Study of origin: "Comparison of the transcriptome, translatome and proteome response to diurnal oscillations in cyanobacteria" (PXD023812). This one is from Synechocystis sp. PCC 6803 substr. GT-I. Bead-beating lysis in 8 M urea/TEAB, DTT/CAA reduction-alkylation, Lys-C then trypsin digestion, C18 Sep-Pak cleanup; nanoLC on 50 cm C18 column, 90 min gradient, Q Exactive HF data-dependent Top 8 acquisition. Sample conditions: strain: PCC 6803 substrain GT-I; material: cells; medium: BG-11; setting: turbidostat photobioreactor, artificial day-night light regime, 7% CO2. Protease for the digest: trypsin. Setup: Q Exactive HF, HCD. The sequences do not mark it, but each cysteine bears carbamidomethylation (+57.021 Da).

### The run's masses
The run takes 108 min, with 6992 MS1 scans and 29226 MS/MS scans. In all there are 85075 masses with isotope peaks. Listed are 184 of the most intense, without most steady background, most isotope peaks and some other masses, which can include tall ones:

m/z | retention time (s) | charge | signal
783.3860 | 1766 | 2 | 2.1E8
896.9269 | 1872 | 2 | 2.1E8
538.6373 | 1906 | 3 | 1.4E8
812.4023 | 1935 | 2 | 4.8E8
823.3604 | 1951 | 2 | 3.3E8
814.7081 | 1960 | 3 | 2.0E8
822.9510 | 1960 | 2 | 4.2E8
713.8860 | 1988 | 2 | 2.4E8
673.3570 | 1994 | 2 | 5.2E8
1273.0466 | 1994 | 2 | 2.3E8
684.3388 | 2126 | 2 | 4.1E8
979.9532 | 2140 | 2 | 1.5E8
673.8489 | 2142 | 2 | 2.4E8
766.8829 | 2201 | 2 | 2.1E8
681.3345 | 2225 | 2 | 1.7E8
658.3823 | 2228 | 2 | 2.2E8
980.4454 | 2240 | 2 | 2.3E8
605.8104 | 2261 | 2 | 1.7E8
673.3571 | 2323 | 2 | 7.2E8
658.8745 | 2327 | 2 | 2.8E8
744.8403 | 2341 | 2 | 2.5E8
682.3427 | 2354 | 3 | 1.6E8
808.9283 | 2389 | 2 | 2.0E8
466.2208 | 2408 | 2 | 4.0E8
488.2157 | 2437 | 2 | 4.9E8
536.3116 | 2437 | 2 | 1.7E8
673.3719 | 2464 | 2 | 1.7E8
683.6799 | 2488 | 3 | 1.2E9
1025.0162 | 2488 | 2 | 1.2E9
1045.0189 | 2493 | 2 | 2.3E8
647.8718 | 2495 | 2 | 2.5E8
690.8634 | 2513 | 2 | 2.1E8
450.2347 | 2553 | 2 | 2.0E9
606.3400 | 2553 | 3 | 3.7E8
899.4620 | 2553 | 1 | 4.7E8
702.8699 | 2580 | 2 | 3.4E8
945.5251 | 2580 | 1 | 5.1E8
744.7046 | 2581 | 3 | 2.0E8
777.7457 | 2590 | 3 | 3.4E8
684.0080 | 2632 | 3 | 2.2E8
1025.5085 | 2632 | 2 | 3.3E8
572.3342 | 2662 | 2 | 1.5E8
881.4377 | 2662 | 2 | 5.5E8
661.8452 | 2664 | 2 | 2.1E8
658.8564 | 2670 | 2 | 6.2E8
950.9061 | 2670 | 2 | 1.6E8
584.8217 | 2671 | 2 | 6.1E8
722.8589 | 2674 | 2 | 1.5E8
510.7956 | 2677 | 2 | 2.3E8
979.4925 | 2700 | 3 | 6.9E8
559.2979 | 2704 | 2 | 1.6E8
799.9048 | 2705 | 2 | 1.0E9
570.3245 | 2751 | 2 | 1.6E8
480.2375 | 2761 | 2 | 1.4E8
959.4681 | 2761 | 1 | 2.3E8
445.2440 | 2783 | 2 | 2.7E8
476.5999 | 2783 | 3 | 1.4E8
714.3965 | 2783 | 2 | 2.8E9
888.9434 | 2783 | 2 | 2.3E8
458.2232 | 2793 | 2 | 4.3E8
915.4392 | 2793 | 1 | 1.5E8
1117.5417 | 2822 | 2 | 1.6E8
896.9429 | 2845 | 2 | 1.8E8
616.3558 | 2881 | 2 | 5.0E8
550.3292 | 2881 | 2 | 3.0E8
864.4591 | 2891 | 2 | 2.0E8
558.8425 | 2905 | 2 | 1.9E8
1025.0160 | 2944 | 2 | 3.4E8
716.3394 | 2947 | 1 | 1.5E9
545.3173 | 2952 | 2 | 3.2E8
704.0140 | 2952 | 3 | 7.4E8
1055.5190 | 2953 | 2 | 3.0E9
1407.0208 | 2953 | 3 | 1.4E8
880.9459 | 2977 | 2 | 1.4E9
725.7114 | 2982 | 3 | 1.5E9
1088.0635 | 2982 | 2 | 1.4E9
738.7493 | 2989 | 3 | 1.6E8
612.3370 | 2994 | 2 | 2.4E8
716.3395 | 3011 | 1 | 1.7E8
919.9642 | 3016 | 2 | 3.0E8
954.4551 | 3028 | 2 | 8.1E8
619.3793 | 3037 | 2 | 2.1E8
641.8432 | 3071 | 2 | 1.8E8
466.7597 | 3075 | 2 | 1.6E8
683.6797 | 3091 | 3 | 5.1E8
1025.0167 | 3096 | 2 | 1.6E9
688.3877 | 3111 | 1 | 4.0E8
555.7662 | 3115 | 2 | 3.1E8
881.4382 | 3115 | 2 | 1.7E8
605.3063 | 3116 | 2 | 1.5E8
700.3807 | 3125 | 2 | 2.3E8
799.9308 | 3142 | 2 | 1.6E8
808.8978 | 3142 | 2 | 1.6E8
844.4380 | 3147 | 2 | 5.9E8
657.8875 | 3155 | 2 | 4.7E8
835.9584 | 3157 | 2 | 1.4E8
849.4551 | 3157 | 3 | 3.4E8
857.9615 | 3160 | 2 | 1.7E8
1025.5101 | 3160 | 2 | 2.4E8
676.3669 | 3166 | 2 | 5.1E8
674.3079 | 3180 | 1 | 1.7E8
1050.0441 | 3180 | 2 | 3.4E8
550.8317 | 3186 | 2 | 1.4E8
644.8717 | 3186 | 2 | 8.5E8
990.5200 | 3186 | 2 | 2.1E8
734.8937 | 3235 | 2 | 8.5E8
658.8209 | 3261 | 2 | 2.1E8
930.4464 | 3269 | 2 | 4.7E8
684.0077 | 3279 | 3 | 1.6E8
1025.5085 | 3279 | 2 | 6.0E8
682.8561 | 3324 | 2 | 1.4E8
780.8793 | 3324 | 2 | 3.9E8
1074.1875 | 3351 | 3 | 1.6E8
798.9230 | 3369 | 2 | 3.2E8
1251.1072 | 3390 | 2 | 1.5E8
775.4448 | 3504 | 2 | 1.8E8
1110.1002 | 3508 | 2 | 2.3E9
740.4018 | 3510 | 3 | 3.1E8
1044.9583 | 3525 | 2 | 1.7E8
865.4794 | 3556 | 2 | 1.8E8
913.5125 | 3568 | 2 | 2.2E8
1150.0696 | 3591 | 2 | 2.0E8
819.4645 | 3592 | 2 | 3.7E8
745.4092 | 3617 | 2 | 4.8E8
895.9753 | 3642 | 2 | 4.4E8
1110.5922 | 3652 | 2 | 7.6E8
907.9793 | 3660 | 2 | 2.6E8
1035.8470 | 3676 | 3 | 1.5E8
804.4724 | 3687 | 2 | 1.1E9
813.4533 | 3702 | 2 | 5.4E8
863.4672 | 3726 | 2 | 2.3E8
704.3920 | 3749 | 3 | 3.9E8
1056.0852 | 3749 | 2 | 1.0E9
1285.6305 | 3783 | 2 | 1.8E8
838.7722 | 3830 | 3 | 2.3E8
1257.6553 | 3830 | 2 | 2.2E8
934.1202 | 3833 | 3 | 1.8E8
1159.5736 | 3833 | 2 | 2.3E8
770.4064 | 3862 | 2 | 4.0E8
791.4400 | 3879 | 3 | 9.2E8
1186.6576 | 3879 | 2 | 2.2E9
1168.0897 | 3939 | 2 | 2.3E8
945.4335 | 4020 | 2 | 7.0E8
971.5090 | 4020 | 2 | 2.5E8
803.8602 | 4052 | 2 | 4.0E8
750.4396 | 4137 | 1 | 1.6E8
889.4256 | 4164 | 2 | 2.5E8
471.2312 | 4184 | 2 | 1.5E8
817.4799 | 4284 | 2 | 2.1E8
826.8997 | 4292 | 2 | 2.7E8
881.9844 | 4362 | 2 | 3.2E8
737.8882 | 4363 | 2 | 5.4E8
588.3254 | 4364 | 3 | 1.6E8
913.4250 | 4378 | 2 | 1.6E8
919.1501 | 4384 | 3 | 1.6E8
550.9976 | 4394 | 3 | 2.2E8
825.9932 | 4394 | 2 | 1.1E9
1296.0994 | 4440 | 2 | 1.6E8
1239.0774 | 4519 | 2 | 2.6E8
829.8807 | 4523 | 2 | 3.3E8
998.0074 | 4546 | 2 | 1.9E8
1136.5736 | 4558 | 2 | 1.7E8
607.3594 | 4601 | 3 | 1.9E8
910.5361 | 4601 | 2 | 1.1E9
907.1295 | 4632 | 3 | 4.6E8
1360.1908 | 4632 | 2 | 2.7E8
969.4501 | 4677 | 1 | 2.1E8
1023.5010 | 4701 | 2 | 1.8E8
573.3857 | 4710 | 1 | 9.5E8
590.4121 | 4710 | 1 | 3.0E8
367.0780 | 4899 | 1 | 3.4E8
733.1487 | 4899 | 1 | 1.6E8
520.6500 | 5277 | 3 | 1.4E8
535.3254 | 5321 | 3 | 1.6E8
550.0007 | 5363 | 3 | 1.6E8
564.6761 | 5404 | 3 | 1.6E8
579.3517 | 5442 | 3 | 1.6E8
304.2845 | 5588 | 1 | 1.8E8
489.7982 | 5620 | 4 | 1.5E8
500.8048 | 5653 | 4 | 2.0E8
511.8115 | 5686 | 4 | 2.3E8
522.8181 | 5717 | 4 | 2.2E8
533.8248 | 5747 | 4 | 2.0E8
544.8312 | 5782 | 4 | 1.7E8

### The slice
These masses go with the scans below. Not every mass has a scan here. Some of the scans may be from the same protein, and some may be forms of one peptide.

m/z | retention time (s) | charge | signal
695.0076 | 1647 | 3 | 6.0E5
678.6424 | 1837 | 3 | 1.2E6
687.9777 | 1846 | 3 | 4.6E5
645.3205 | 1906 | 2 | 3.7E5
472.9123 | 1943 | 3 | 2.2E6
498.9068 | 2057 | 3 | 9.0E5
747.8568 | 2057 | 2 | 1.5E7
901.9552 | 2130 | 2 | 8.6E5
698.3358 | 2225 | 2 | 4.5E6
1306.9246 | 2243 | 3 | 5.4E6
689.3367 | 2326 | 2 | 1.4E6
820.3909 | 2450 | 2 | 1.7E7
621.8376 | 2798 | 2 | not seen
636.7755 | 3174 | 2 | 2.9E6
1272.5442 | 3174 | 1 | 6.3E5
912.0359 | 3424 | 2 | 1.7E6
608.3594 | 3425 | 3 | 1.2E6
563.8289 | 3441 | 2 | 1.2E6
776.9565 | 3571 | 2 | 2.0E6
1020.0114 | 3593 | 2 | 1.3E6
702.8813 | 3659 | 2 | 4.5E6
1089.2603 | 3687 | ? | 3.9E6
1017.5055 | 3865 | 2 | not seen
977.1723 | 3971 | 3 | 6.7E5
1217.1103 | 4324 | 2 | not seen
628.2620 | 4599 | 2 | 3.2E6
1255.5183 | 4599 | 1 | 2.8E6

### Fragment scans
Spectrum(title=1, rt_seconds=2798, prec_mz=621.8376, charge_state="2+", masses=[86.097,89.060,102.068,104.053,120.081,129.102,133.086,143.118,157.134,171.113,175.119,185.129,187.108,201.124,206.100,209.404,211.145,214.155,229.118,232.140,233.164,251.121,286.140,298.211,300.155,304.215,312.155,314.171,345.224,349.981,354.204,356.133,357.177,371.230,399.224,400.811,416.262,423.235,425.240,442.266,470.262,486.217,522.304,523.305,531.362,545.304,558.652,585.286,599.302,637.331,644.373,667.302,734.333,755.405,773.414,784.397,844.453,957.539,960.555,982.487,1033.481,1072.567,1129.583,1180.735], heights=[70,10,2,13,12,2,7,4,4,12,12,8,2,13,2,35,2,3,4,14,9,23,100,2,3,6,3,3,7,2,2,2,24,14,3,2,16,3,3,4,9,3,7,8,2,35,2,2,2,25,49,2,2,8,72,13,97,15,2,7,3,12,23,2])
Candidate: LGDLAEVEALGR - confident
From: Slr1196 protein (slr1196, P73344)
Explained peaks: 86.097 Imm-L/I | 143.118 a2 | 157.134 internal-LA-CO | 171.113 b2 | 175.119 y1 | 185.129 internal-LA | 201.124 internal-DL-CO | 229.118 internal-DL | 232.140 y2 | 286.140 b3 | 300.155 internal-DLA | 314.171 internal-LAE | 345.224 y3 | 357.177 internal-GDLA | 371.230 a4 | 399.224 b4 | 416.262 y4 | 442.266 a5 | 470.262 b5 | 545.304 y5 | 599.302 b6 | 644.373 y6 | 755.405 y7-H2O | 773.414 y7 | 844.453 y8 | 957.539 y9 | 1072.567 y10 | 1129.583 y11

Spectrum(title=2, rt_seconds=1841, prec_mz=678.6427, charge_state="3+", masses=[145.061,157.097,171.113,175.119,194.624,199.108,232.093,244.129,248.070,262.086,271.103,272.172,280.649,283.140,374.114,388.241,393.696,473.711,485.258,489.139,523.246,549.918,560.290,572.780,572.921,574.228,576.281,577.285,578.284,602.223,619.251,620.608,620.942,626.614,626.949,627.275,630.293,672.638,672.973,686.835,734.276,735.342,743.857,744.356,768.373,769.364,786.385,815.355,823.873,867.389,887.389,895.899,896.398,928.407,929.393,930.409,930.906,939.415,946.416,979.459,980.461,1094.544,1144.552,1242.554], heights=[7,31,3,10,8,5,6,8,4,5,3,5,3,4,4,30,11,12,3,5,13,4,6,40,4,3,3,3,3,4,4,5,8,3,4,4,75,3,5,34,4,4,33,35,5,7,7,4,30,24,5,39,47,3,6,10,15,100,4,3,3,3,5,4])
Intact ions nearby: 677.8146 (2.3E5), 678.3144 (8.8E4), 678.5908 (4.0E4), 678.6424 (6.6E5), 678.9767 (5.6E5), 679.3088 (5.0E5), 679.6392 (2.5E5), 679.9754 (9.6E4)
Candidate: GVSGSCNIDVVCPEGDGRR - confident
From: Protease 1 (P15636, Achromobacter lyticus), a common contaminant
Explained peaks: 145.061 internal-SG | 157.097 b2 | 175.119 y1 | 194.624 y3++ | 232.093 internal-SGS | 244.129 b3 | 248.070 internal-SC | 280.649 y5++ | 283.140 b4-H2O | 388.241 y3 | 393.696 y7++ | 473.711 y8++ | 485.258 y4-H2O | 523.246 y9++ | 560.290 y5 | 572.780 y10++ | 626.614 y17+++ | 626.949 y17+++ isotope | 630.293 y11++ | 672.638 prec-H2O+++ | 672.973 prec-NH3+++ | 686.835 y12++ | 735.342 y13-NH3++ | 743.857 y13++ | 744.356 y13++ isotope | 768.373 y7-H2O | 769.364 y7-NH3 | 786.385 y7 | 815.355 y14-NH3++ | 823.873 y14++ | 867.389 y15++ | 887.389 y16-NH3++ | 895.899 y16++ | 896.398 y16++ isotope | 928.407 y8-H2O | 929.393 y8-NH3 | 930.409 b18++ | 930.906 y17-NH3++ | 939.415 y17++ | 946.416 y8 | 1144.552 y10 | 1242.554 y11-NH3

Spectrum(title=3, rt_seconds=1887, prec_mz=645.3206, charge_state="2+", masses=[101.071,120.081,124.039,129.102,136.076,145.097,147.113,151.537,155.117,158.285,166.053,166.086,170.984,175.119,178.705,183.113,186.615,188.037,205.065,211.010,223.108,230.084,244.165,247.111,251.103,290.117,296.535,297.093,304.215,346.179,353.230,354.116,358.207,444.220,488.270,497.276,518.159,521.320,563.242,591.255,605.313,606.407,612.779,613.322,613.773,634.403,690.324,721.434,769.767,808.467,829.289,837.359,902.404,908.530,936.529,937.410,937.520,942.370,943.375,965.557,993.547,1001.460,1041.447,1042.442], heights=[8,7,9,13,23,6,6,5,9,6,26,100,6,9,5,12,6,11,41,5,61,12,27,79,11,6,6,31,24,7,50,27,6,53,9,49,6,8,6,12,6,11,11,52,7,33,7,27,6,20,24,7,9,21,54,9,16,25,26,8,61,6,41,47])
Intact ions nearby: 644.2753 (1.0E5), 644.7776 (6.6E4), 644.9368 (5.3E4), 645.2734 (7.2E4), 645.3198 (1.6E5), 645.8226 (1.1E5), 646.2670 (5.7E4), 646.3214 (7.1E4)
Candidate: RPVPALSSQGMM(+15.99) - probable
From: Sll0788 protein (sll0788, Q55943)
Explained peaks: 101.071 Imm-Q | 166.053 y1 | 290.117 y3-CH4SO | 297.093 y2 | 353.230 b3 | 354.116 y3 | 488.270 b10-H2O++ | 497.276 b10++ | 521.320 b5 | 606.407 a6 | 613.322 prec-CH4SO++ | 634.403 b6 | 721.434 b7 | 808.467 b8 | 908.530 a9 | 936.529 b9 | 937.410 y9 | 965.557 a10 | 993.547 b10

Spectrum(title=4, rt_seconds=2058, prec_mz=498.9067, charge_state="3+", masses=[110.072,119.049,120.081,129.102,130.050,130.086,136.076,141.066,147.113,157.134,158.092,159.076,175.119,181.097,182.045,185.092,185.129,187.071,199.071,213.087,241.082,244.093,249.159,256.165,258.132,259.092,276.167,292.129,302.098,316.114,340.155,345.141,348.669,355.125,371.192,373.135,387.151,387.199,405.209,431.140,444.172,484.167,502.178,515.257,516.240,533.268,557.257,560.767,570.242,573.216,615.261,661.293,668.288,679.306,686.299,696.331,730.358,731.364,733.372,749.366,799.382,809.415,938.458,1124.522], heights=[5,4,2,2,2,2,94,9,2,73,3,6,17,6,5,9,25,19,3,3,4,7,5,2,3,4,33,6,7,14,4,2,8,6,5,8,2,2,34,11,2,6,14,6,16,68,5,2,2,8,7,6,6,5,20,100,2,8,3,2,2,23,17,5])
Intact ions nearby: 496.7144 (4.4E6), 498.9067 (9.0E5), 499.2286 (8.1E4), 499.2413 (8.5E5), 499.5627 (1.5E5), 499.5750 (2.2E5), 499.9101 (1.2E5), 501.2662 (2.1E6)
Candidate: AIADGEEIYQETR - confident
From: Aspartyl/glutamyl-tRNA(Asn/Gln) amidotransferase subunit B (gatB, P74215)
Explained peaks: 136.076 Imm-Y | 157.134 a2 | 158.092 y1-NH3 | 159.076 internal-AD-CO | 175.119 y1 | 185.129 b2 | 187.071 internal-AD | 241.082 internal-EE-H2O | 244.093 internal-ADG | 256.165 b3 | 258.132 y4-H2O++ | 259.092 internal-EE | 276.167 y2 | 292.129 internal-YQ | 302.098 internal-DGE | 316.114 internal-GEE | 340.155 y5-NH3++ | 348.669 y5++ | 371.192 b4 | 373.135 internal-ADGE | 387.199 y3-H2O | 405.209 y3 | 431.140 internal-DGEE | 515.257 y4-H2O | 516.240 y4-NH3 | 533.268 y4 | 557.257 b6 | 668.288 b7-H2O | 679.306 y5-NH3 | 686.299 b7 | 696.331 y5 | 799.382 b8 | 809.415 y6 | 938.458 y7 | 1124.522 y9

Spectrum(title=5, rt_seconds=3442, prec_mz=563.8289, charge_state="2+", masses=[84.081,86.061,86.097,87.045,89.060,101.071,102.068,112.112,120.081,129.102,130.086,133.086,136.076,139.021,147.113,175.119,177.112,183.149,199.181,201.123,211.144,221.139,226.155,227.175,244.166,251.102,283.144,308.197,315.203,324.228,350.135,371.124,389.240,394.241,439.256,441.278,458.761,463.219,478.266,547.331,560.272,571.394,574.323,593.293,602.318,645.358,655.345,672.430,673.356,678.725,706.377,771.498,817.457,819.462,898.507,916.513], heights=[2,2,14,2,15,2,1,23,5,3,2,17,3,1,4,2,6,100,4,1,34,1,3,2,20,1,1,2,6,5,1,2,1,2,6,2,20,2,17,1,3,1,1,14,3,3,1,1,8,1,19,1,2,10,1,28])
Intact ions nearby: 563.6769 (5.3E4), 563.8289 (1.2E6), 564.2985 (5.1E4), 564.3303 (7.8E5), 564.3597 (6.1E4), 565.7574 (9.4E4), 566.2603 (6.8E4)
Candidate: not identified

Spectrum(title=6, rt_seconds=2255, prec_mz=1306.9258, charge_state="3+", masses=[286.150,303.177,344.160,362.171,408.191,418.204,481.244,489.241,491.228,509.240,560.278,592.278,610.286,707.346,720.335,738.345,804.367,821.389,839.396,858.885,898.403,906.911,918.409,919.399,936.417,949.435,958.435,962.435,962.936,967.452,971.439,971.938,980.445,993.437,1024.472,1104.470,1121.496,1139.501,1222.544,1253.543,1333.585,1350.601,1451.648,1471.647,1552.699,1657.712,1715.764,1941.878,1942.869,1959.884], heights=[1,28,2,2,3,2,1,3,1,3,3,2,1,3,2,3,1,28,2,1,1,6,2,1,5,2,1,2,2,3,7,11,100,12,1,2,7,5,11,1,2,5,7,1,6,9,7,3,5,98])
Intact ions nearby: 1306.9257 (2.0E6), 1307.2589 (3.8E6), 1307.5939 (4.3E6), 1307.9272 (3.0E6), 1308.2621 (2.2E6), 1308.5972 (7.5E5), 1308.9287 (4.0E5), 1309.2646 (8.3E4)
Candidate: no peptide assigned

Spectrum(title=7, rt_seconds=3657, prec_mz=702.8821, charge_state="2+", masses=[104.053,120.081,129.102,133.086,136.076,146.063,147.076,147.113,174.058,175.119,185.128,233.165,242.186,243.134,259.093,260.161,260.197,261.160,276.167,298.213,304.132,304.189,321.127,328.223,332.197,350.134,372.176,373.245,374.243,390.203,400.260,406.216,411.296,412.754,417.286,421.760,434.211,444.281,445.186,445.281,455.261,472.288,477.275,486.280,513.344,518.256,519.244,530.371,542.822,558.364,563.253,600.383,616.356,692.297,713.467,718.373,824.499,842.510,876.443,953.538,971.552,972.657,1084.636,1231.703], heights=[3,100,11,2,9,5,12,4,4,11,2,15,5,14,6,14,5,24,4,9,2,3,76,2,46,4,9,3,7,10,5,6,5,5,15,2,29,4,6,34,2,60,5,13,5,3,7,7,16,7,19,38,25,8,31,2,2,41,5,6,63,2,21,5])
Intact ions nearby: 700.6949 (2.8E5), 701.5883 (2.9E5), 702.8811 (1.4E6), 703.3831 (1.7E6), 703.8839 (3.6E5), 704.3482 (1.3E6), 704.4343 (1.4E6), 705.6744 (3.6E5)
Candidate: (+42.01)-MFLEELKPVTR - confident
From: UPF0426 protein ssl0294 (ssl0294, P74786)
Explained peaks: 104.053 Imm-M | 120.081 Imm-F | 146.063 a1 | 174.058 b1 | 175.119 y1 | 233.165 internal-FL-CO | 242.186 internal-LK | 243.134 internal-LE | 259.093 internal-EE | 261.160 internal-FL | 276.167 y2 | 321.127 b2 | 372.176 internal-LEE | 390.203 internal-FLE | 406.216 a3 | 412.754 y7-H2O++ | 421.760 y7++ | 434.211 b3 | 455.261 y4-NH3 | 472.288 y4 | 477.275 y8-H2O++ | 486.280 y8++ | 519.244 internal-FLEE | 542.822 y9++ | 563.253 b4 | 600.383 y5 | 616.356 y10++ | 692.297 b5 | 713.467 y6 | 824.499 y7-H2O | 842.510 y7 | 953.538 y8-H2O | 971.552 y8 | 1084.636 y9 | 1231.703 y10

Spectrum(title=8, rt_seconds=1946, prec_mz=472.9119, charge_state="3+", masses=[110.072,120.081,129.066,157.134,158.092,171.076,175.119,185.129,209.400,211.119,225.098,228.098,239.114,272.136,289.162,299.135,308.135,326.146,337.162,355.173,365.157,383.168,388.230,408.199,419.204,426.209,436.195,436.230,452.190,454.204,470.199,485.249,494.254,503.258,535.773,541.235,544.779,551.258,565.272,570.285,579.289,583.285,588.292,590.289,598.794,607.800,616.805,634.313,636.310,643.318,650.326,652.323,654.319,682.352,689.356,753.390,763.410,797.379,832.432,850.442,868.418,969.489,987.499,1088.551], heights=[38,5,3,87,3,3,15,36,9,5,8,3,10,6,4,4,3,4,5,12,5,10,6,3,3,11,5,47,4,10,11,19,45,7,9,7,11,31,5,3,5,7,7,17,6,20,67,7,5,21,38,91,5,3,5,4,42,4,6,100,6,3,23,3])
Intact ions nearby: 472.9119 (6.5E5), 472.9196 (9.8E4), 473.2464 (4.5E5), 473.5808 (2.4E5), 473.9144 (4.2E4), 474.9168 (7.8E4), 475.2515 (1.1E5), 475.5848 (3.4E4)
Candidate: LAGSTHSLVDFNR - confident
From: Aspartyl/glutamyl-tRNA(Asn/Gln) amidotransferase subunit B (gatB, P74215)
Explained peaks: 110.072 Imm-H | 120.081 Imm-F | 129.066 internal-AG | 157.134 a2 | 158.092 y1-NH3 | 175.119 y1 | 185.129 b2 | 211.119 internal-TH-CO | 225.098 internal-HS | 239.114 internal-TH | 272.136 y2-NH3 | 289.162 y2 | 308.135 internal-STH-H2O | 326.146 internal-STH | 383.168 internal-GSTH | 419.204 y3-NH3 | 436.230 y3 | 485.249 y8-H2O++ | 494.254 y8++ | 535.773 y9-H2O++ | 544.779 y9++ | 551.258 y4 | 579.289 y10-H2O++ | 588.292 y10++ | 607.800 y11-H2O++ | 616.805 y11++ | 636.310 b7-H2O | 643.318 y12-H2O++ | 650.326 y5 | 652.323 y12++ | 654.319 b7 | 763.410 y6 | 832.432 y7-H2O | 850.442 y7 | 969.489 y8-H2O | 987.499 y8 | 1088.551 y9

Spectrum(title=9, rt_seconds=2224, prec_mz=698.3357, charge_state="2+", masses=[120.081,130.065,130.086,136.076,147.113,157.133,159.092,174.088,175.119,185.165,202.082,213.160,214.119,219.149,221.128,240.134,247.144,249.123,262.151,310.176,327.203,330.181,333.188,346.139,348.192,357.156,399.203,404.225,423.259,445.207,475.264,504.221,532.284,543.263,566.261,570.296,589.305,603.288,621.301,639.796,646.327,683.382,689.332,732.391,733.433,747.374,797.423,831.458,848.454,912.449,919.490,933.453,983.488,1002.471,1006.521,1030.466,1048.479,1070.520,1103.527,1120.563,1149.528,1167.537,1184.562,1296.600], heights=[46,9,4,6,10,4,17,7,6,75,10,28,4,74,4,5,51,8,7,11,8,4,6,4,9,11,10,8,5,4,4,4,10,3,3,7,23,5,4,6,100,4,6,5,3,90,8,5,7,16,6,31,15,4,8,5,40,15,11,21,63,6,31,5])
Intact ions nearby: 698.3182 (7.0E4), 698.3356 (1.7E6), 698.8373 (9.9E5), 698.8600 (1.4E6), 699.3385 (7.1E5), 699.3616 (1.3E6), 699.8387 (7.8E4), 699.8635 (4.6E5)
Candidate: VFTS(+27.99)WTGGGAAASR - probable
From: Protease 1 (P15636, Achromobacter lyticus), a common contaminant
Explained peaks: 120.081 Imm-F | 159.092 Imm-W | 175.119 y1 | 214.119 internal-AAA | 219.149 a2 | 221.128 internal-FT-CO | 247.144 b2 | 249.123 internal-FT | 262.151 y2 | 330.181 b3-H2O | 333.188 y3 | 348.192 b3 | 404.225 y4 | 445.207 b4-H2O | 475.264 y5 | 532.284 y6 | 566.261 y12-H2O++ | 589.305 y7 | 639.796 y13-H2O++ | 646.327 y8 | 689.332 prec-H2O++ | 747.374 y9 | 933.453 y10 | 1030.466 y11-H2O | 1048.479 y11 | 1149.528 y12 | 1296.600 y13

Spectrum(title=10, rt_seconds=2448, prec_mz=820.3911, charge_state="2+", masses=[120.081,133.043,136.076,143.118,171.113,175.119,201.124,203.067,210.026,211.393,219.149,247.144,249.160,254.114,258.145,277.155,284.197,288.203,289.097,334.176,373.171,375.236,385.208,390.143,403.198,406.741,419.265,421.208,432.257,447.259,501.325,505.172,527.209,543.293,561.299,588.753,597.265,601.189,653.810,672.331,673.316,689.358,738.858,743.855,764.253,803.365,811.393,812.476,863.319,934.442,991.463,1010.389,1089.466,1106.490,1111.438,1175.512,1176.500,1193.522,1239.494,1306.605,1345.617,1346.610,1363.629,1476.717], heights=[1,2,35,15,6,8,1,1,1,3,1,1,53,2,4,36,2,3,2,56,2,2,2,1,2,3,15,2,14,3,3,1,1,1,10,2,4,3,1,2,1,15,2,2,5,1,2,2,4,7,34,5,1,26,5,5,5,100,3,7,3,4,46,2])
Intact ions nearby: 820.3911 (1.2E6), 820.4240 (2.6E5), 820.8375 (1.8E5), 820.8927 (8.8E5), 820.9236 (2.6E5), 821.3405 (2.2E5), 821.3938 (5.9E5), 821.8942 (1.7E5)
Candidate: YLGISDGNMQEGSLR - confident
From: Aspartyl/glutamyl-tRNA(Asn/Gln) amidotransferase subunit B (gatB, P74215)
Explained peaks: 136.076 Imm-Y | 143.118 internal-LG-CO | 171.113 internal-LG | 175.119 y1 | 201.124 internal-IS | 203.067 internal-SD | 249.160 a2 | 258.145 internal-GIS | 277.155 b2 | 284.197 internal-LGI | 288.203 y2 | 334.176 b3 | 373.171 internal-GISD | 375.236 y3 | 419.265 a4 | 432.257 y4 | 447.259 b4 | 543.293 y5-H2O | 561.299 y5 | 588.753 y11-NH3++ | 597.265 y11++ | 653.810 y12++ | 672.331 y6-NH3 | 673.316 y13-H2O++ | 689.358 y6 | 738.858 y14++ | 811.393 prec-H2O++ | 934.442 y8 | 991.463 y9 | 1089.466 y10-NH3 | 1106.490 y10 | 1175.512 y11-H2O | 1176.500 y11-NH3 | 1193.522 y11 | 1306.605 y12 | 1345.617 y13-H2O | 1346.610 y13-NH3 | 1363.629 y13 | 1476.717 y14

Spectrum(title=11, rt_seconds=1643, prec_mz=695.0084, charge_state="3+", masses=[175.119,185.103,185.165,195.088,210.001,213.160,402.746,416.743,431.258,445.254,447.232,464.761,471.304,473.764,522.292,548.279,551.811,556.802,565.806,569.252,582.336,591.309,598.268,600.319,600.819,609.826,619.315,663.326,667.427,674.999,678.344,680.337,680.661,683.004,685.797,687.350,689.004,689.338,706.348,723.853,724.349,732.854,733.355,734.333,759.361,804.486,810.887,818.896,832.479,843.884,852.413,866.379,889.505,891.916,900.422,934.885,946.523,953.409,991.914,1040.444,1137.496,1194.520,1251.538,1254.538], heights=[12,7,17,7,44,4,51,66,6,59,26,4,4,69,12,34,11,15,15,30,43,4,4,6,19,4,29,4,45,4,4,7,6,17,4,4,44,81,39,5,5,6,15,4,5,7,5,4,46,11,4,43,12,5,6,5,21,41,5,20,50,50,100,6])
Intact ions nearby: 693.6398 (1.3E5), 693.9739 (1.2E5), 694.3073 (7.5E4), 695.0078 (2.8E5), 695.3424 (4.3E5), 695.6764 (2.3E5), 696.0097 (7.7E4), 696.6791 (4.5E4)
Candidate: (+27.99)-RVLGQLHGGPSSCSATGTNR - probable
From: Protease 1 (P15636, Achromobacter lyticus), a common contaminant
Explained peaks: 175.119 y1 | 185.103 b1 | 185.165 internal-VL-CO | 195.088 internal-HG | 213.160 internal-VL | 416.743 b7++ | 445.254 b8++ | 447.232 y4 | 464.761 b9-H2O++ | 473.764 b9++ | 522.292 b10++ | 548.279 y5 | 556.802 b11-H2O++ | 565.806 b11++ | 569.252 y11++ | 582.336 b5 | 600.319 b12-H2O++ | 619.315 y6 | 680.337 b13-H2O++ | 685.797 y14-H2O++ | 689.004 prec-H2O+++ | 689.338 b13++ | 706.348 y7 | 723.853 b14-H2O++ | 724.349 b14-H2O++ isotope | 732.854 b14++ | 759.361 b15-H2O++ | 804.486 a7 | 818.896 b16++ | 832.479 b7 | 843.884 y17++ | 866.379 y8 | 889.505 b8 | 891.916 y18-NH3++ | 900.422 y18++ | 946.523 b9 | 953.409 y9 | 1040.444 y10 | 1137.496 y11 | 1194.520 y12 | 1251.538 y13

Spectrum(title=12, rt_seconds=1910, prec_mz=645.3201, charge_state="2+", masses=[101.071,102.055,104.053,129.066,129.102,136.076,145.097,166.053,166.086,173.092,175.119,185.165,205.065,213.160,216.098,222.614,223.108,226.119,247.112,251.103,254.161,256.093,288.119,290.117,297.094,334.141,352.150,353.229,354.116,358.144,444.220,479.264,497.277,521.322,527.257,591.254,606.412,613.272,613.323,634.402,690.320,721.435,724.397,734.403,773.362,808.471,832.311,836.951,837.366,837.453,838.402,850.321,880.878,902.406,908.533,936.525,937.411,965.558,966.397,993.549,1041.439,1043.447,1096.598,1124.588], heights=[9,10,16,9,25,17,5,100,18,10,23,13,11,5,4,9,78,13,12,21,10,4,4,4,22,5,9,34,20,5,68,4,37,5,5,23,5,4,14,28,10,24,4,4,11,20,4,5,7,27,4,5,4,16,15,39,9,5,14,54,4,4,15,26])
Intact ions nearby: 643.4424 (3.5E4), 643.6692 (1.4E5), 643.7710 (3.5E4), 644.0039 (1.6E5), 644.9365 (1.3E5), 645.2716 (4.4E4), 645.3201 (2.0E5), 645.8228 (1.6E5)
Same precursor as scan 3 and at about the same time. The peaks in common include that scan's b8, b9, b10, b10++, y1, y2, y3 and y9.
Candidate: RPVPALSSQGMM(+15.99) - confident
From: Sll0788 protein (sll0788, Q55943)
Explained peaks: 101.071 Imm-Q | 102.055 y1-CH4SO | 104.053 Imm-M | 166.053 y1 | 216.098 internal-SQ | 254.161 b2 | 290.117 y3-CH4SO | 297.094 y2 | 353.229 b3 | 354.116 y3 | 497.277 b10++ | 521.322 b5 | 606.412 a6 | 613.323 prec-CH4SO++ | 634.402 b6 | 721.435 b7 | 808.471 b8 | 908.533 a9 | 936.525 b9 | 937.411 y9 | 965.558 a10 | 993.549 b10 | 1096.598 a11 | 1124.588 b11

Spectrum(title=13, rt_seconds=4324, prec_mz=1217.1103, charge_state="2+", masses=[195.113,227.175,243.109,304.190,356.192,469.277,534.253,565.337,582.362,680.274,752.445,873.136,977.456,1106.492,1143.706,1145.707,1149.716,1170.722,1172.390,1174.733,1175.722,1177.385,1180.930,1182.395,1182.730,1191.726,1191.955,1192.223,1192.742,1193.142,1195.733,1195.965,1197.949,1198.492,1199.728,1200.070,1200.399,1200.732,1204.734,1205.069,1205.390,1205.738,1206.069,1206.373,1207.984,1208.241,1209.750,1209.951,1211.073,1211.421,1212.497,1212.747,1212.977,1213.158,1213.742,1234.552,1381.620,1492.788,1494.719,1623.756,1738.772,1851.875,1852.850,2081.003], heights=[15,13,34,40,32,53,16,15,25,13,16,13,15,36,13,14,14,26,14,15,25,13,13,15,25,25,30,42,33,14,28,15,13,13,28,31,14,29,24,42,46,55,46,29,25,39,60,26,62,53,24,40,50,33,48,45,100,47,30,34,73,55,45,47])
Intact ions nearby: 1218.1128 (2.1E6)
Candidate: ILNQLIDELFQEDQSLTEER - confident
From: Slr1394 protein (slr1394, P73185)
Explained peaks: 227.175 b2 | 356.192 internal-LNQ | 469.277 b4 | 534.253 y4 | 565.337 b5-NH3 | 582.362 b5 | 977.456 y8 | 1106.492 y9 | 1234.552 y10 | 1381.620 y11 | 1494.719 y12 | 1623.756 y13 | 1738.772 y14 | 1851.875 y15

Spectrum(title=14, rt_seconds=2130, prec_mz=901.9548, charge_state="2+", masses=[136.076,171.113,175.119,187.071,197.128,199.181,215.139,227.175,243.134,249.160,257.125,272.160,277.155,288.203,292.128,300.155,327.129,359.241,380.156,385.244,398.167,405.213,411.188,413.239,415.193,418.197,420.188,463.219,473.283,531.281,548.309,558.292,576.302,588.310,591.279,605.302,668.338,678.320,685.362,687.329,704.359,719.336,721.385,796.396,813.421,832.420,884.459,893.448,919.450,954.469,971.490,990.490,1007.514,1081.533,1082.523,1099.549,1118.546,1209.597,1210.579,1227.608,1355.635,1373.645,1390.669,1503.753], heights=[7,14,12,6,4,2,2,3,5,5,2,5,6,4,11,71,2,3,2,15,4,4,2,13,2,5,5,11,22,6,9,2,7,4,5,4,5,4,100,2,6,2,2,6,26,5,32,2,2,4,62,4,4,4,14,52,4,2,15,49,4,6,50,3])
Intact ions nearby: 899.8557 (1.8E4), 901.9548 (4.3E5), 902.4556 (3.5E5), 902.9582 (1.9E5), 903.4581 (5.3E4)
Candidate: LGEIYQQSAQPDNAIR - confident
From: Slr1196 protein (slr1196, P73344)
Explained peaks: 136.076 Imm-Y | 171.113 b2 | 175.119 y1 | 187.071 internal-GE | 215.139 internal-EI-CO | 243.134 internal-EI | 249.160 internal-IY-CO | 257.125 internal-QQ | 272.160 a3 | 277.155 internal-IY | 288.203 y2 | 292.128 internal-YQ | 300.155 b3 | 327.129 internal-PDN | 359.241 y3 | 385.244 a4 | 398.167 internal-PDNA | 405.213 internal-IYQ | 413.239 b4 | 415.193 internal-QQSA | 420.188 internal-YQQ | 463.219 internal-GEIY | 473.283 y4 | 548.309 a5 | 558.292 b5-H2O | 576.302 b5 | 588.310 y5 | 605.302 y11-H2O++ | 668.338 y6-NH3 | 685.362 y6 | 687.329 b6-NH3 | 704.359 b6 | 796.396 y7-NH3 | 813.421 y7 | 832.420 b7 | 884.459 y8 | 893.448 prec-NH3++ | 919.450 b8 | 954.469 y9-NH3 | 971.490 y9 | 990.490 b9 | 1081.533 y10-H2O | 1082.523 y10-NH3 | 1099.549 y10 | 1118.546 b10 | 1209.597 y11-H2O | 1210.579 y11-NH3 | 1227.608 y11 | 1373.645 y12-NH3 | 1390.669 y12 | 1503.753 y13

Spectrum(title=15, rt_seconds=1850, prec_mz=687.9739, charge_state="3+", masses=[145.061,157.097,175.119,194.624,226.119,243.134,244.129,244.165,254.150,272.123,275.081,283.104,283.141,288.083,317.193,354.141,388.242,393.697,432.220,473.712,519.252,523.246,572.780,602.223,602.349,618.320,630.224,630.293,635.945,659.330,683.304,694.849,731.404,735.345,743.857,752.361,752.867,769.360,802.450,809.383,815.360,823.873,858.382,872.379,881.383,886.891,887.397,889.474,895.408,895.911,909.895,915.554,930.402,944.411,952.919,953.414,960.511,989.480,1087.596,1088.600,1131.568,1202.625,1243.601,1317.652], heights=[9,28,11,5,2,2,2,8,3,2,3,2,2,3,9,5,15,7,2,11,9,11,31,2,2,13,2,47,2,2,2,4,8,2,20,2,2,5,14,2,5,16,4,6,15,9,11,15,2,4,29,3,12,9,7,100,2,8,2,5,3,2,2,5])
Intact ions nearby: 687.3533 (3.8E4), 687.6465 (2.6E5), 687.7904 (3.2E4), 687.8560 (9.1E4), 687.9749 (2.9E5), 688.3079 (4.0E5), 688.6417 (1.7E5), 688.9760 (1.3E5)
Against scan 2, this peptide measures about 27.99 Da heavier. The peaks in common include scan 2's y3++, y7++, y8++, y9++, y10++, y11++, y13++ and y14++. Shifted by that mass, divided by the ion's charge: scan 2's y15++ to 881.383, y16++ to 909.895, y17++ to 953.414, y17+++ to 635.945.
Candidate: GVSGS(+27.99)CNIDVVCPEGDGRR - probable
From: Protease 1 (P15636, Achromobacter lyticus), a common contaminant
Explained peaks: 145.061 internal-SG | 157.097 b2 | 175.119 y1 | 194.624 y3++ | 226.119 b3-H2O | 243.134 y4-H2O++ | 244.129 b3 | 275.081 internal-CN | 283.141 b4-H2O | 388.242 y3 | 393.697 y7++ | 473.712 y8++ | 523.246 y9++ | 572.780 y10++ | 630.293 y11++ | 635.945 y17+++ | 735.345 y13-NH3++ | 743.857 y13++ | 769.360 y7-NH3 | 815.360 y14-NH3++ | 823.873 y14++ | 872.379 y15-H2O++ | 881.383 y15++ | 909.895 y16++ | 953.414 y17++

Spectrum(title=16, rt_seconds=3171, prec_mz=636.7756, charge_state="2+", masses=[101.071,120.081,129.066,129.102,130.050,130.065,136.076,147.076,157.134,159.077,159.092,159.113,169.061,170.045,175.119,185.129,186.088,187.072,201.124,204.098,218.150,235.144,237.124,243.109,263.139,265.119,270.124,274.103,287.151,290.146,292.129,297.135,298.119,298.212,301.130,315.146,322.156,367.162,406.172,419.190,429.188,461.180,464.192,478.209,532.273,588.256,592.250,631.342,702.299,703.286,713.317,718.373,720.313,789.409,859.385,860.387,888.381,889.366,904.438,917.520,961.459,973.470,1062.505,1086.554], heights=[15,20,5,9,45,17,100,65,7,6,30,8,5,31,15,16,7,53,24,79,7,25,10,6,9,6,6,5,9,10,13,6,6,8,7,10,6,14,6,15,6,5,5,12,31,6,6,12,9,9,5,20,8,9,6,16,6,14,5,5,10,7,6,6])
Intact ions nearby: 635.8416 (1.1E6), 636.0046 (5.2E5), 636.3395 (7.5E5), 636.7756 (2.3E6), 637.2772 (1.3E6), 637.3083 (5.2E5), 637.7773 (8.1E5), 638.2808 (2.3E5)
Candidate: QWYQNWYGQ - confident
From: Sll0788 protein (sll0788, Q55943)
Explained peaks: 101.071 a1 | 129.066 y1-H2O | 130.050 y1-NH3 | 136.076 Imm-Y | 147.076 y1 | 159.092 Imm-W | 186.088 y2-H2O | 187.072 y2-NH3 | 204.098 y2 | 243.109 internal-QN | 287.151 a2 | 292.129 internal-YQ | 297.135 b2-H2O | 298.119 b2-NH3 | 301.130 internal-NW | 315.146 b2 | 367.162 y3 | 406.172 internal-YQN | 429.188 internal-QNW | 461.180 b3-NH3 | 464.192 internal-NWY | 478.209 b3 | 588.256 b4-H2O | 592.250 internal-WYQN | 702.299 b5-H2O | 703.286 b5-NH3 | 720.313 b5 | 888.381 b6-H2O | 889.366 b6-NH3

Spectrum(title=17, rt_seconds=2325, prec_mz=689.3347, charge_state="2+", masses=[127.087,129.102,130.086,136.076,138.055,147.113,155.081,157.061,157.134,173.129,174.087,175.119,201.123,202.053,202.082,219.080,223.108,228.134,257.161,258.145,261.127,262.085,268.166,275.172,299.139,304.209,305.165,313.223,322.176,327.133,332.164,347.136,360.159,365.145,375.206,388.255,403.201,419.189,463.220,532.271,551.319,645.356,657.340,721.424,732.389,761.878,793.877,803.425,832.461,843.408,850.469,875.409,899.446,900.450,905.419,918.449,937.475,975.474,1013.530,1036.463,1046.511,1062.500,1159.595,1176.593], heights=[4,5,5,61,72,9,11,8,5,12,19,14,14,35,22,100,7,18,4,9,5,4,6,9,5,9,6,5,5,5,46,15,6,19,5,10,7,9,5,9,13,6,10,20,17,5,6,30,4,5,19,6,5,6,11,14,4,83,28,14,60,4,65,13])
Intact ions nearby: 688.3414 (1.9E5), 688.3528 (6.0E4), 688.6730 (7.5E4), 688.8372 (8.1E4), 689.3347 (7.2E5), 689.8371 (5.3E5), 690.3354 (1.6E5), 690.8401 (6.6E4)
Candidate: NSYYEGIYLQK - confident
From: Slr1196 protein (slr1196, P73344)
Explained peaks: 129.102 y1-H2O | 130.086 y1-NH3 | 136.076 Imm-Y | 147.113 y1 | 174.087 a2 | 202.082 b2 | 257.161 y2-H2O | 258.145 y2-NH3 | 275.172 y2 | 347.136 b3-H2O | 365.145 b3 | 388.255 y3 | 463.220 internal-YEGI | 551.319 y4 | 721.424 y6 | 832.461 y7-H2O | 850.469 y7 | 1013.530 y8 | 1176.593 y9

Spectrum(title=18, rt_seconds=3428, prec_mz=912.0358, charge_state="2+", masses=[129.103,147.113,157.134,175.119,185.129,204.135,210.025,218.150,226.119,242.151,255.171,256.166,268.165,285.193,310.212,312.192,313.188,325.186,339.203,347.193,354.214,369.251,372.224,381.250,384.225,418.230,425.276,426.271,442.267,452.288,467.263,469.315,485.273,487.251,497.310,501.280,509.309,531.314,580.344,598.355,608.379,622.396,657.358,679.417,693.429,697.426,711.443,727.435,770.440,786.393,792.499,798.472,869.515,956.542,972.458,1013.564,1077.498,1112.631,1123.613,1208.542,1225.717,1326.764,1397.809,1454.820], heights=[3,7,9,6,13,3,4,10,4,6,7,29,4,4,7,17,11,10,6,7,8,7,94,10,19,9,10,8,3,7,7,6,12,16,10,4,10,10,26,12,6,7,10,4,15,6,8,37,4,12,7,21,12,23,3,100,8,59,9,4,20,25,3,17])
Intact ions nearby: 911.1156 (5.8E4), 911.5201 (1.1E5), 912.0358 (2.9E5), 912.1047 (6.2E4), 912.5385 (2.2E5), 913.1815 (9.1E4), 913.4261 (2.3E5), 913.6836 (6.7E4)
Candidate: AIALGATLVGSAAPVLAEAK - confident
From: Isopentenyl-diphosphate delta-isomerase (fni, P74287)
Explained peaks: 129.103 y1-H2O | 147.113 y1 | 157.134 a2 | 185.129 b2 | 218.150 y2 | 242.151 internal-ALG | 256.166 b3 | 268.165 internal-APV | 310.212 internal-PVL | 313.188 internal-ALGA | 339.203 internal-AAPV | 347.193 y3 | 369.251 b4 | 381.250 internal-APVL | 418.230 y4 | 426.271 b5 | 469.315 a6 | 497.310 b6 | 531.314 y5 | 580.344 b7-H2O | 598.355 b7 | 693.429 b8-H2O | 711.443 b8 | 727.435 y7 | 792.499 b9-H2O | 798.472 y8 | 869.515 y9 | 956.542 y10 | 1013.564 y11 | 1112.631 y12 | 1225.717 y13 | 1326.764 y14 | 1397.809 y15 | 1454.820 y16

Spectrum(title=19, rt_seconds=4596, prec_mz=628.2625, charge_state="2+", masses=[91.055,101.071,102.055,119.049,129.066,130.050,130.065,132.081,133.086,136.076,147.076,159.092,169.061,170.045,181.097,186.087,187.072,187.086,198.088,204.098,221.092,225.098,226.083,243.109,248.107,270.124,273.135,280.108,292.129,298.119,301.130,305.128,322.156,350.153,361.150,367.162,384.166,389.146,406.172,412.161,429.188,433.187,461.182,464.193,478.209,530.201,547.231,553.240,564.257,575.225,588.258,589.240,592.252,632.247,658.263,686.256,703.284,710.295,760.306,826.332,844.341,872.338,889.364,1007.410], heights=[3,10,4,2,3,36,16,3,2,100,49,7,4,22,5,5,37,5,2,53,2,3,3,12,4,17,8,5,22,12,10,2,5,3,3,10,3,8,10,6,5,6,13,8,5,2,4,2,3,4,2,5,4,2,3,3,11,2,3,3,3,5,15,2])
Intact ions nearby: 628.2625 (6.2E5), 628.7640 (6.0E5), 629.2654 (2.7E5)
Against scan 16, the neutral mass is about 17.03 Da lighter. Shared peaks include scan 16's y1, y2 and y3. Moved by the same mass: that scan's b2 to 298.119, b3 to 461.182, b5 to 703.284.
Candidate: (-17.03)-QWYQNWYGQ - confident
From: Sll0788 protein (sll0788, Q55943)
Explained peaks: 101.071 Imm-Q | 129.066 y1-H2O | 130.050 y1-NH3 | 136.076 Imm-Y | 147.076 y1 | 159.092 Imm-W | 186.087 y2-H2O | 187.072 y2-NH3 | 204.098 y2 | 221.092 internal-YG | 243.109 internal-QN | 270.124 a2 | 273.135 internal-NW-CO | 280.108 b2-H2O | 292.129 internal-YQ | 298.119 b2 | 301.130 internal-NW | 322.156 internal-WY-CO | 350.153 internal-WY | 367.162 y3 | 406.172 internal-YQN | 429.188 internal-QNW | 433.187 a3 | 461.182 b3 | 464.193 internal-NWY | 478.209 internal-WYQ | 553.240 y4 | 589.240 b4 | 592.252 internal-WYQN | 686.256 b5-NH3 | 703.284 b5 | 872.338 b6-NH3 | 889.364 b6

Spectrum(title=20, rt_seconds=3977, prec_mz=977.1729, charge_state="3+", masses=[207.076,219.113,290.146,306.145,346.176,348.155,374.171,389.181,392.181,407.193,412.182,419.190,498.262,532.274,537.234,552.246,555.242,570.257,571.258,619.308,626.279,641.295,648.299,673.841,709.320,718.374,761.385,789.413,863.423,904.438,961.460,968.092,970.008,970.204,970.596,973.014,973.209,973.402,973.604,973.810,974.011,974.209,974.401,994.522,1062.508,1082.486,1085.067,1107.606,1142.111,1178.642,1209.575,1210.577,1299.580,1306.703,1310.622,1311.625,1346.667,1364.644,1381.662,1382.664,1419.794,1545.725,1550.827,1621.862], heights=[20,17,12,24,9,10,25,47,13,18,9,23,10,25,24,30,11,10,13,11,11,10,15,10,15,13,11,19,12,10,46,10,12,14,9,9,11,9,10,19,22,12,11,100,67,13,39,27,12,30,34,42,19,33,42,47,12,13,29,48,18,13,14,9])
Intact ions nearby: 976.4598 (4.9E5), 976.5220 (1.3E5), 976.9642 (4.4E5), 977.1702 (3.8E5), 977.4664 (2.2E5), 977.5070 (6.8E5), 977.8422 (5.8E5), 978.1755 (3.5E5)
Candidate: FAEQTAIPTTTFAMLQALPNTALWHR - probable
From: Uncharacterized methyltransferase sll1242 (sll1242, P42349)
Explained peaks: 219.113 b2 | 348.155 b3 | 498.262 y3 | 619.308 internal-PTTTFA | 648.299 b6 | 761.385 b7 | 994.522 y8 | 1085.067 y19++ | 1107.606 y9 | 1178.642 y10 | 1306.703 y11 | 1419.794 y12 | 1550.827 y13 | 1621.862 y14

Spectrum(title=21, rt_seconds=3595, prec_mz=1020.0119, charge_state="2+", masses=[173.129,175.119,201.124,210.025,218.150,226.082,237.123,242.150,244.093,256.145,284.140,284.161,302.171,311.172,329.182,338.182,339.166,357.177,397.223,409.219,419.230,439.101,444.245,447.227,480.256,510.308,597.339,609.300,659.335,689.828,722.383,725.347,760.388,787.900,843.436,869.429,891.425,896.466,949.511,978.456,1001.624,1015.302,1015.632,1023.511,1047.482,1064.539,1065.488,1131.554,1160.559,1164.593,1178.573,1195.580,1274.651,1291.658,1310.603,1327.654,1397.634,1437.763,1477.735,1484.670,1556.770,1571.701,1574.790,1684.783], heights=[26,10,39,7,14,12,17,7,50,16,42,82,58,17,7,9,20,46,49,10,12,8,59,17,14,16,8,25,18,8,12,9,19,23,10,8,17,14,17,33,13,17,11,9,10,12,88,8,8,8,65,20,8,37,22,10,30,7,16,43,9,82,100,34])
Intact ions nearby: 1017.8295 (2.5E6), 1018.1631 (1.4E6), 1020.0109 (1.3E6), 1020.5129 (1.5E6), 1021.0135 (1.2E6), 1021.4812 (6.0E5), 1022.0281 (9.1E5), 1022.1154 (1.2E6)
Candidate: SLTYPWLISSMTGGTPEAK - confident
From: Isopentenyl-diphosphate delta-isomerase (fni, P74287)
Explained peaks: 173.129 a2 | 201.124 b2 | 218.150 y2 | 256.145 internal-PW-CO | 284.140 internal-PW | 284.161 b3-H2O | 302.171 b3 | 329.182 y3-H2O | 397.223 internal-PWL | 444.245 y4 | 447.227 b4-H2O | 510.308 internal-PWLI | 597.339 internal-PWLIS | 659.335 y7 | 760.388 y8 | 787.900 y15++ | 843.436 b7-H2O | 869.429 y16++ | 891.425 y9 | 978.456 y10 | 1047.482 y11-H2O | 1065.488 y11 | 1160.559 y12-H2O | 1178.573 y12 | 1291.658 y13 | 1477.735 y14 | 1556.770 y15-H2O | 1574.790 y15

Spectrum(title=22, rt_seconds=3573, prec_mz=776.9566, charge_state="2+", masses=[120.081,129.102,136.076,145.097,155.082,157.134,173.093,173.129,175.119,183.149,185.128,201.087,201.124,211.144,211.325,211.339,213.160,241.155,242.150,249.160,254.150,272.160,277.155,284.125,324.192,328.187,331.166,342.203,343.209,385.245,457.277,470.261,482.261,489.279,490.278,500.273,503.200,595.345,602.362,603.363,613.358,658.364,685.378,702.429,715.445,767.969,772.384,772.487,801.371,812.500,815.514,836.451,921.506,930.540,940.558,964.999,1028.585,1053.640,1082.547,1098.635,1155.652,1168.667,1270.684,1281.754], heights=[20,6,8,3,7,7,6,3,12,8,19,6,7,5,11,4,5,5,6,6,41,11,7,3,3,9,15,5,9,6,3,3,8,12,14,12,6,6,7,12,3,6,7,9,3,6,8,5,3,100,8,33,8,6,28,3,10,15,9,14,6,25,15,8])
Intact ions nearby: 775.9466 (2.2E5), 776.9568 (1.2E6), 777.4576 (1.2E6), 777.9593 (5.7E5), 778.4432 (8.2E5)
Candidate: ATVLDLQPIISLNR - confident
From: Slr0981 protein (slr0981, P72883)
Explained peaks: 145.097 a2 | 155.082 b2-H2O | 173.093 b2 | 173.129 internal-TV-CO | 175.119 y1 | 183.149 internal-PI-CO | 201.124 internal-TV | 211.144 internal-PI | 213.160 internal-VL | 242.150 internal-LQ | 254.150 b3-H2O | 272.160 b3 | 328.187 internal-VLD | 342.203 internal-LDL | 385.245 b4 | 470.261 internal-LDLQ | 482.261 b5-H2O | 489.279 y4 | 500.273 b5 | 595.345 b6-H2O | 602.362 y5 | 613.358 b6 | 715.445 y6 | 812.500 y7 | 940.558 y8 | 1053.640 y9 | 1168.667 y10 | 1281.754 y11

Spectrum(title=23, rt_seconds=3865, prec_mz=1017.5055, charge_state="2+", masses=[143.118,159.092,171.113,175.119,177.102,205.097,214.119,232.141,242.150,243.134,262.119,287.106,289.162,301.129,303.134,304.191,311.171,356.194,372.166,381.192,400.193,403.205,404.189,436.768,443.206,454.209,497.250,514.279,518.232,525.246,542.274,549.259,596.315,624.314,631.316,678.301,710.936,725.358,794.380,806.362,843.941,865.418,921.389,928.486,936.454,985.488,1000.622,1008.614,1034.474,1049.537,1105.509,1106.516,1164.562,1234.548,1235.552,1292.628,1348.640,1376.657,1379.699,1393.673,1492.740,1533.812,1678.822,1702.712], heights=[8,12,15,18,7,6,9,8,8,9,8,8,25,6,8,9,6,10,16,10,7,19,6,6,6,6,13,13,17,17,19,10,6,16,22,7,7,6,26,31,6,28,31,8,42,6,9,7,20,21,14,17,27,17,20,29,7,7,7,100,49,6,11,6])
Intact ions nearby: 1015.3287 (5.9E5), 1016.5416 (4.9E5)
Candidate: AVANWVTQDIAAYLNN(+0.98)NR - possible; alternatively AVANWVTQDIAAYLN(+0.98)NNR - possible
Positional isomers that this scan does not fully resolve.
From: Aspartyl/glutamyl-tRNA(Asn/Gln) amidotransferase subunit B (gatB, P74215)
Explained peaks for the first candidate: 143.118 a2 | 159.092 Imm-W | 171.113 b2 | 175.119 y1 | 242.150 b3 | 289.162 y2 | 301.129 internal-NW | 356.194 b4 | 372.166 internal-ANW | 404.189 y3 | 514.279 a5 | 518.232 y4 | 525.246 b5-NH3 | 542.274 b5 | 624.314 b6-NH3 | 631.316 y5 | 725.358 b7-NH3 | 794.380 y6 | 865.418 y7 | 936.454 y8 | 1049.537 y9 | 1164.562 y10 | 1292.628 y11 | 1376.657 y12-NH3 | 1393.673 y12 | 1492.740 y13 | 1678.822 y14

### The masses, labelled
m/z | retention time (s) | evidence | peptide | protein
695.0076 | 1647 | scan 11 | (+27.99)-RVLGQLHGGPSSCSATGTNR | Protease 1 (P15636) of Achromobacter lyticus, a contaminant
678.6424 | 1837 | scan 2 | GVSGSCNIDVVCPEGDGRR | Protease 1 (P15636) of Achromobacter lyticus, a contaminant
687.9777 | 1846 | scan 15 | GVSGS(+27.99)CNIDVVCPEGDGRR | Protease 1 (P15636) of Achromobacter lyticus, a contaminant
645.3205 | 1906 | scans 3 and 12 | RPVPALSSQGMM(+15.99) | Sll0788 protein (Q55943)
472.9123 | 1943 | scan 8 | LAGSTHSLVDFNR | gatB
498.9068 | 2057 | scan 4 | AIADGEEIYQETR | gatB
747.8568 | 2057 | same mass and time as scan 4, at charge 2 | AIADGEEIYQETR | gatB
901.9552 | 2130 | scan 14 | LGEIYQQSAQPDNAIR | Slr1196 protein (P73344)
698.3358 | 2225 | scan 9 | VFTS(+27.99)WTGGGAAASR | Protease 1 (P15636) of Achromobacter lyticus, a contaminant
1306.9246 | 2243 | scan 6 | unlabelled | -
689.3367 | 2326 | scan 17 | NSYYEGIYLQK | Slr1196 protein (P73344)
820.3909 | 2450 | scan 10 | YLGISDGNMQEGSLR | gatB
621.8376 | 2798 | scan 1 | LGDLAEVEALGR | Slr1196 protein (P73344)
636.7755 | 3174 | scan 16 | QWYQNWYGQ | Sll0788 protein (Q55943)
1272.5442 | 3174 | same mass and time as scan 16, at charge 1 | QWYQNWYGQ | Sll0788 protein (Q55943)
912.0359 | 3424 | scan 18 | AIALGATLVGSAAPVLAEAK | fni
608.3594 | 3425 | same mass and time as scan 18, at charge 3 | AIALGATLVGSAAPVLAEAK | fni
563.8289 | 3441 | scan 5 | unlabelled | -
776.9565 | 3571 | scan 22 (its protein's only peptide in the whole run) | ATVLDLQPIISLNR | Slr0981 protein (P72883) (rests on one peptide)
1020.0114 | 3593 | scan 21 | SLTYPWLISSMTGGTPEAK | fni
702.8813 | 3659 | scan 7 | (+42.01)-MFLEELKPVTR | ssl0294
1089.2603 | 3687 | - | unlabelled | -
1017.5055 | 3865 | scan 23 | AVANWVTQDIAAYLNN(+0.98)NR (site uncertain) | gatB
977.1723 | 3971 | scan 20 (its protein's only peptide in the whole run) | FAEQTAIPTTTFAMLQALPNTALWHR | sll1242 (rests on one peptide)
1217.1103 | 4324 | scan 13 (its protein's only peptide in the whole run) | ILNQLIDELFQEDQSLTEER | Slr1394 protein (P73185) (rests on one peptide)
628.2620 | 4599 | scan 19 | (-17.03)-QWYQNWYGQ | Sll0788 protein (Q55943)
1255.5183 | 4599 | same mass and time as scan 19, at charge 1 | (-17.03)-QWYQNWYGQ | Sll0788 protein (Q55943)

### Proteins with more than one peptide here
- Scans 1, 14 and 17: 3 peptides of Slr1196 protein (slr1196, P73344). These scans cover residues 127-138 and 249-275 of its 429 residues.
- Scans 2, 9, 11 and 15: 3 peptides of Protease 1 (P15636, Achromobacter lyticus), a common contaminant. These scans cover residues 206-224, 409-428 and 435-448 of its 653 residues.
- Scans 3, 12, 16 and 19: 2 peptides of Sll0788 protein (sll0788, Q55943). These scans cover residues 104-115 and 188-196 of its 196 residues.
- Scans 4, 8, 10 and 23: 4 peptides of Aspartyl/glutamyl-tRNA(Asn/Gln) amidotransferase subunit B (gatB, P74215). These scans cover residues 151-163, 196-210, 254-266 and 359-376 of its 495 residues.
- Scans 18 and 21: 2 peptides of Isopentenyl-diphosphate delta-isomerase (fni, P74287). These scans cover residues 57-75 and 281-300 of its 349 residues.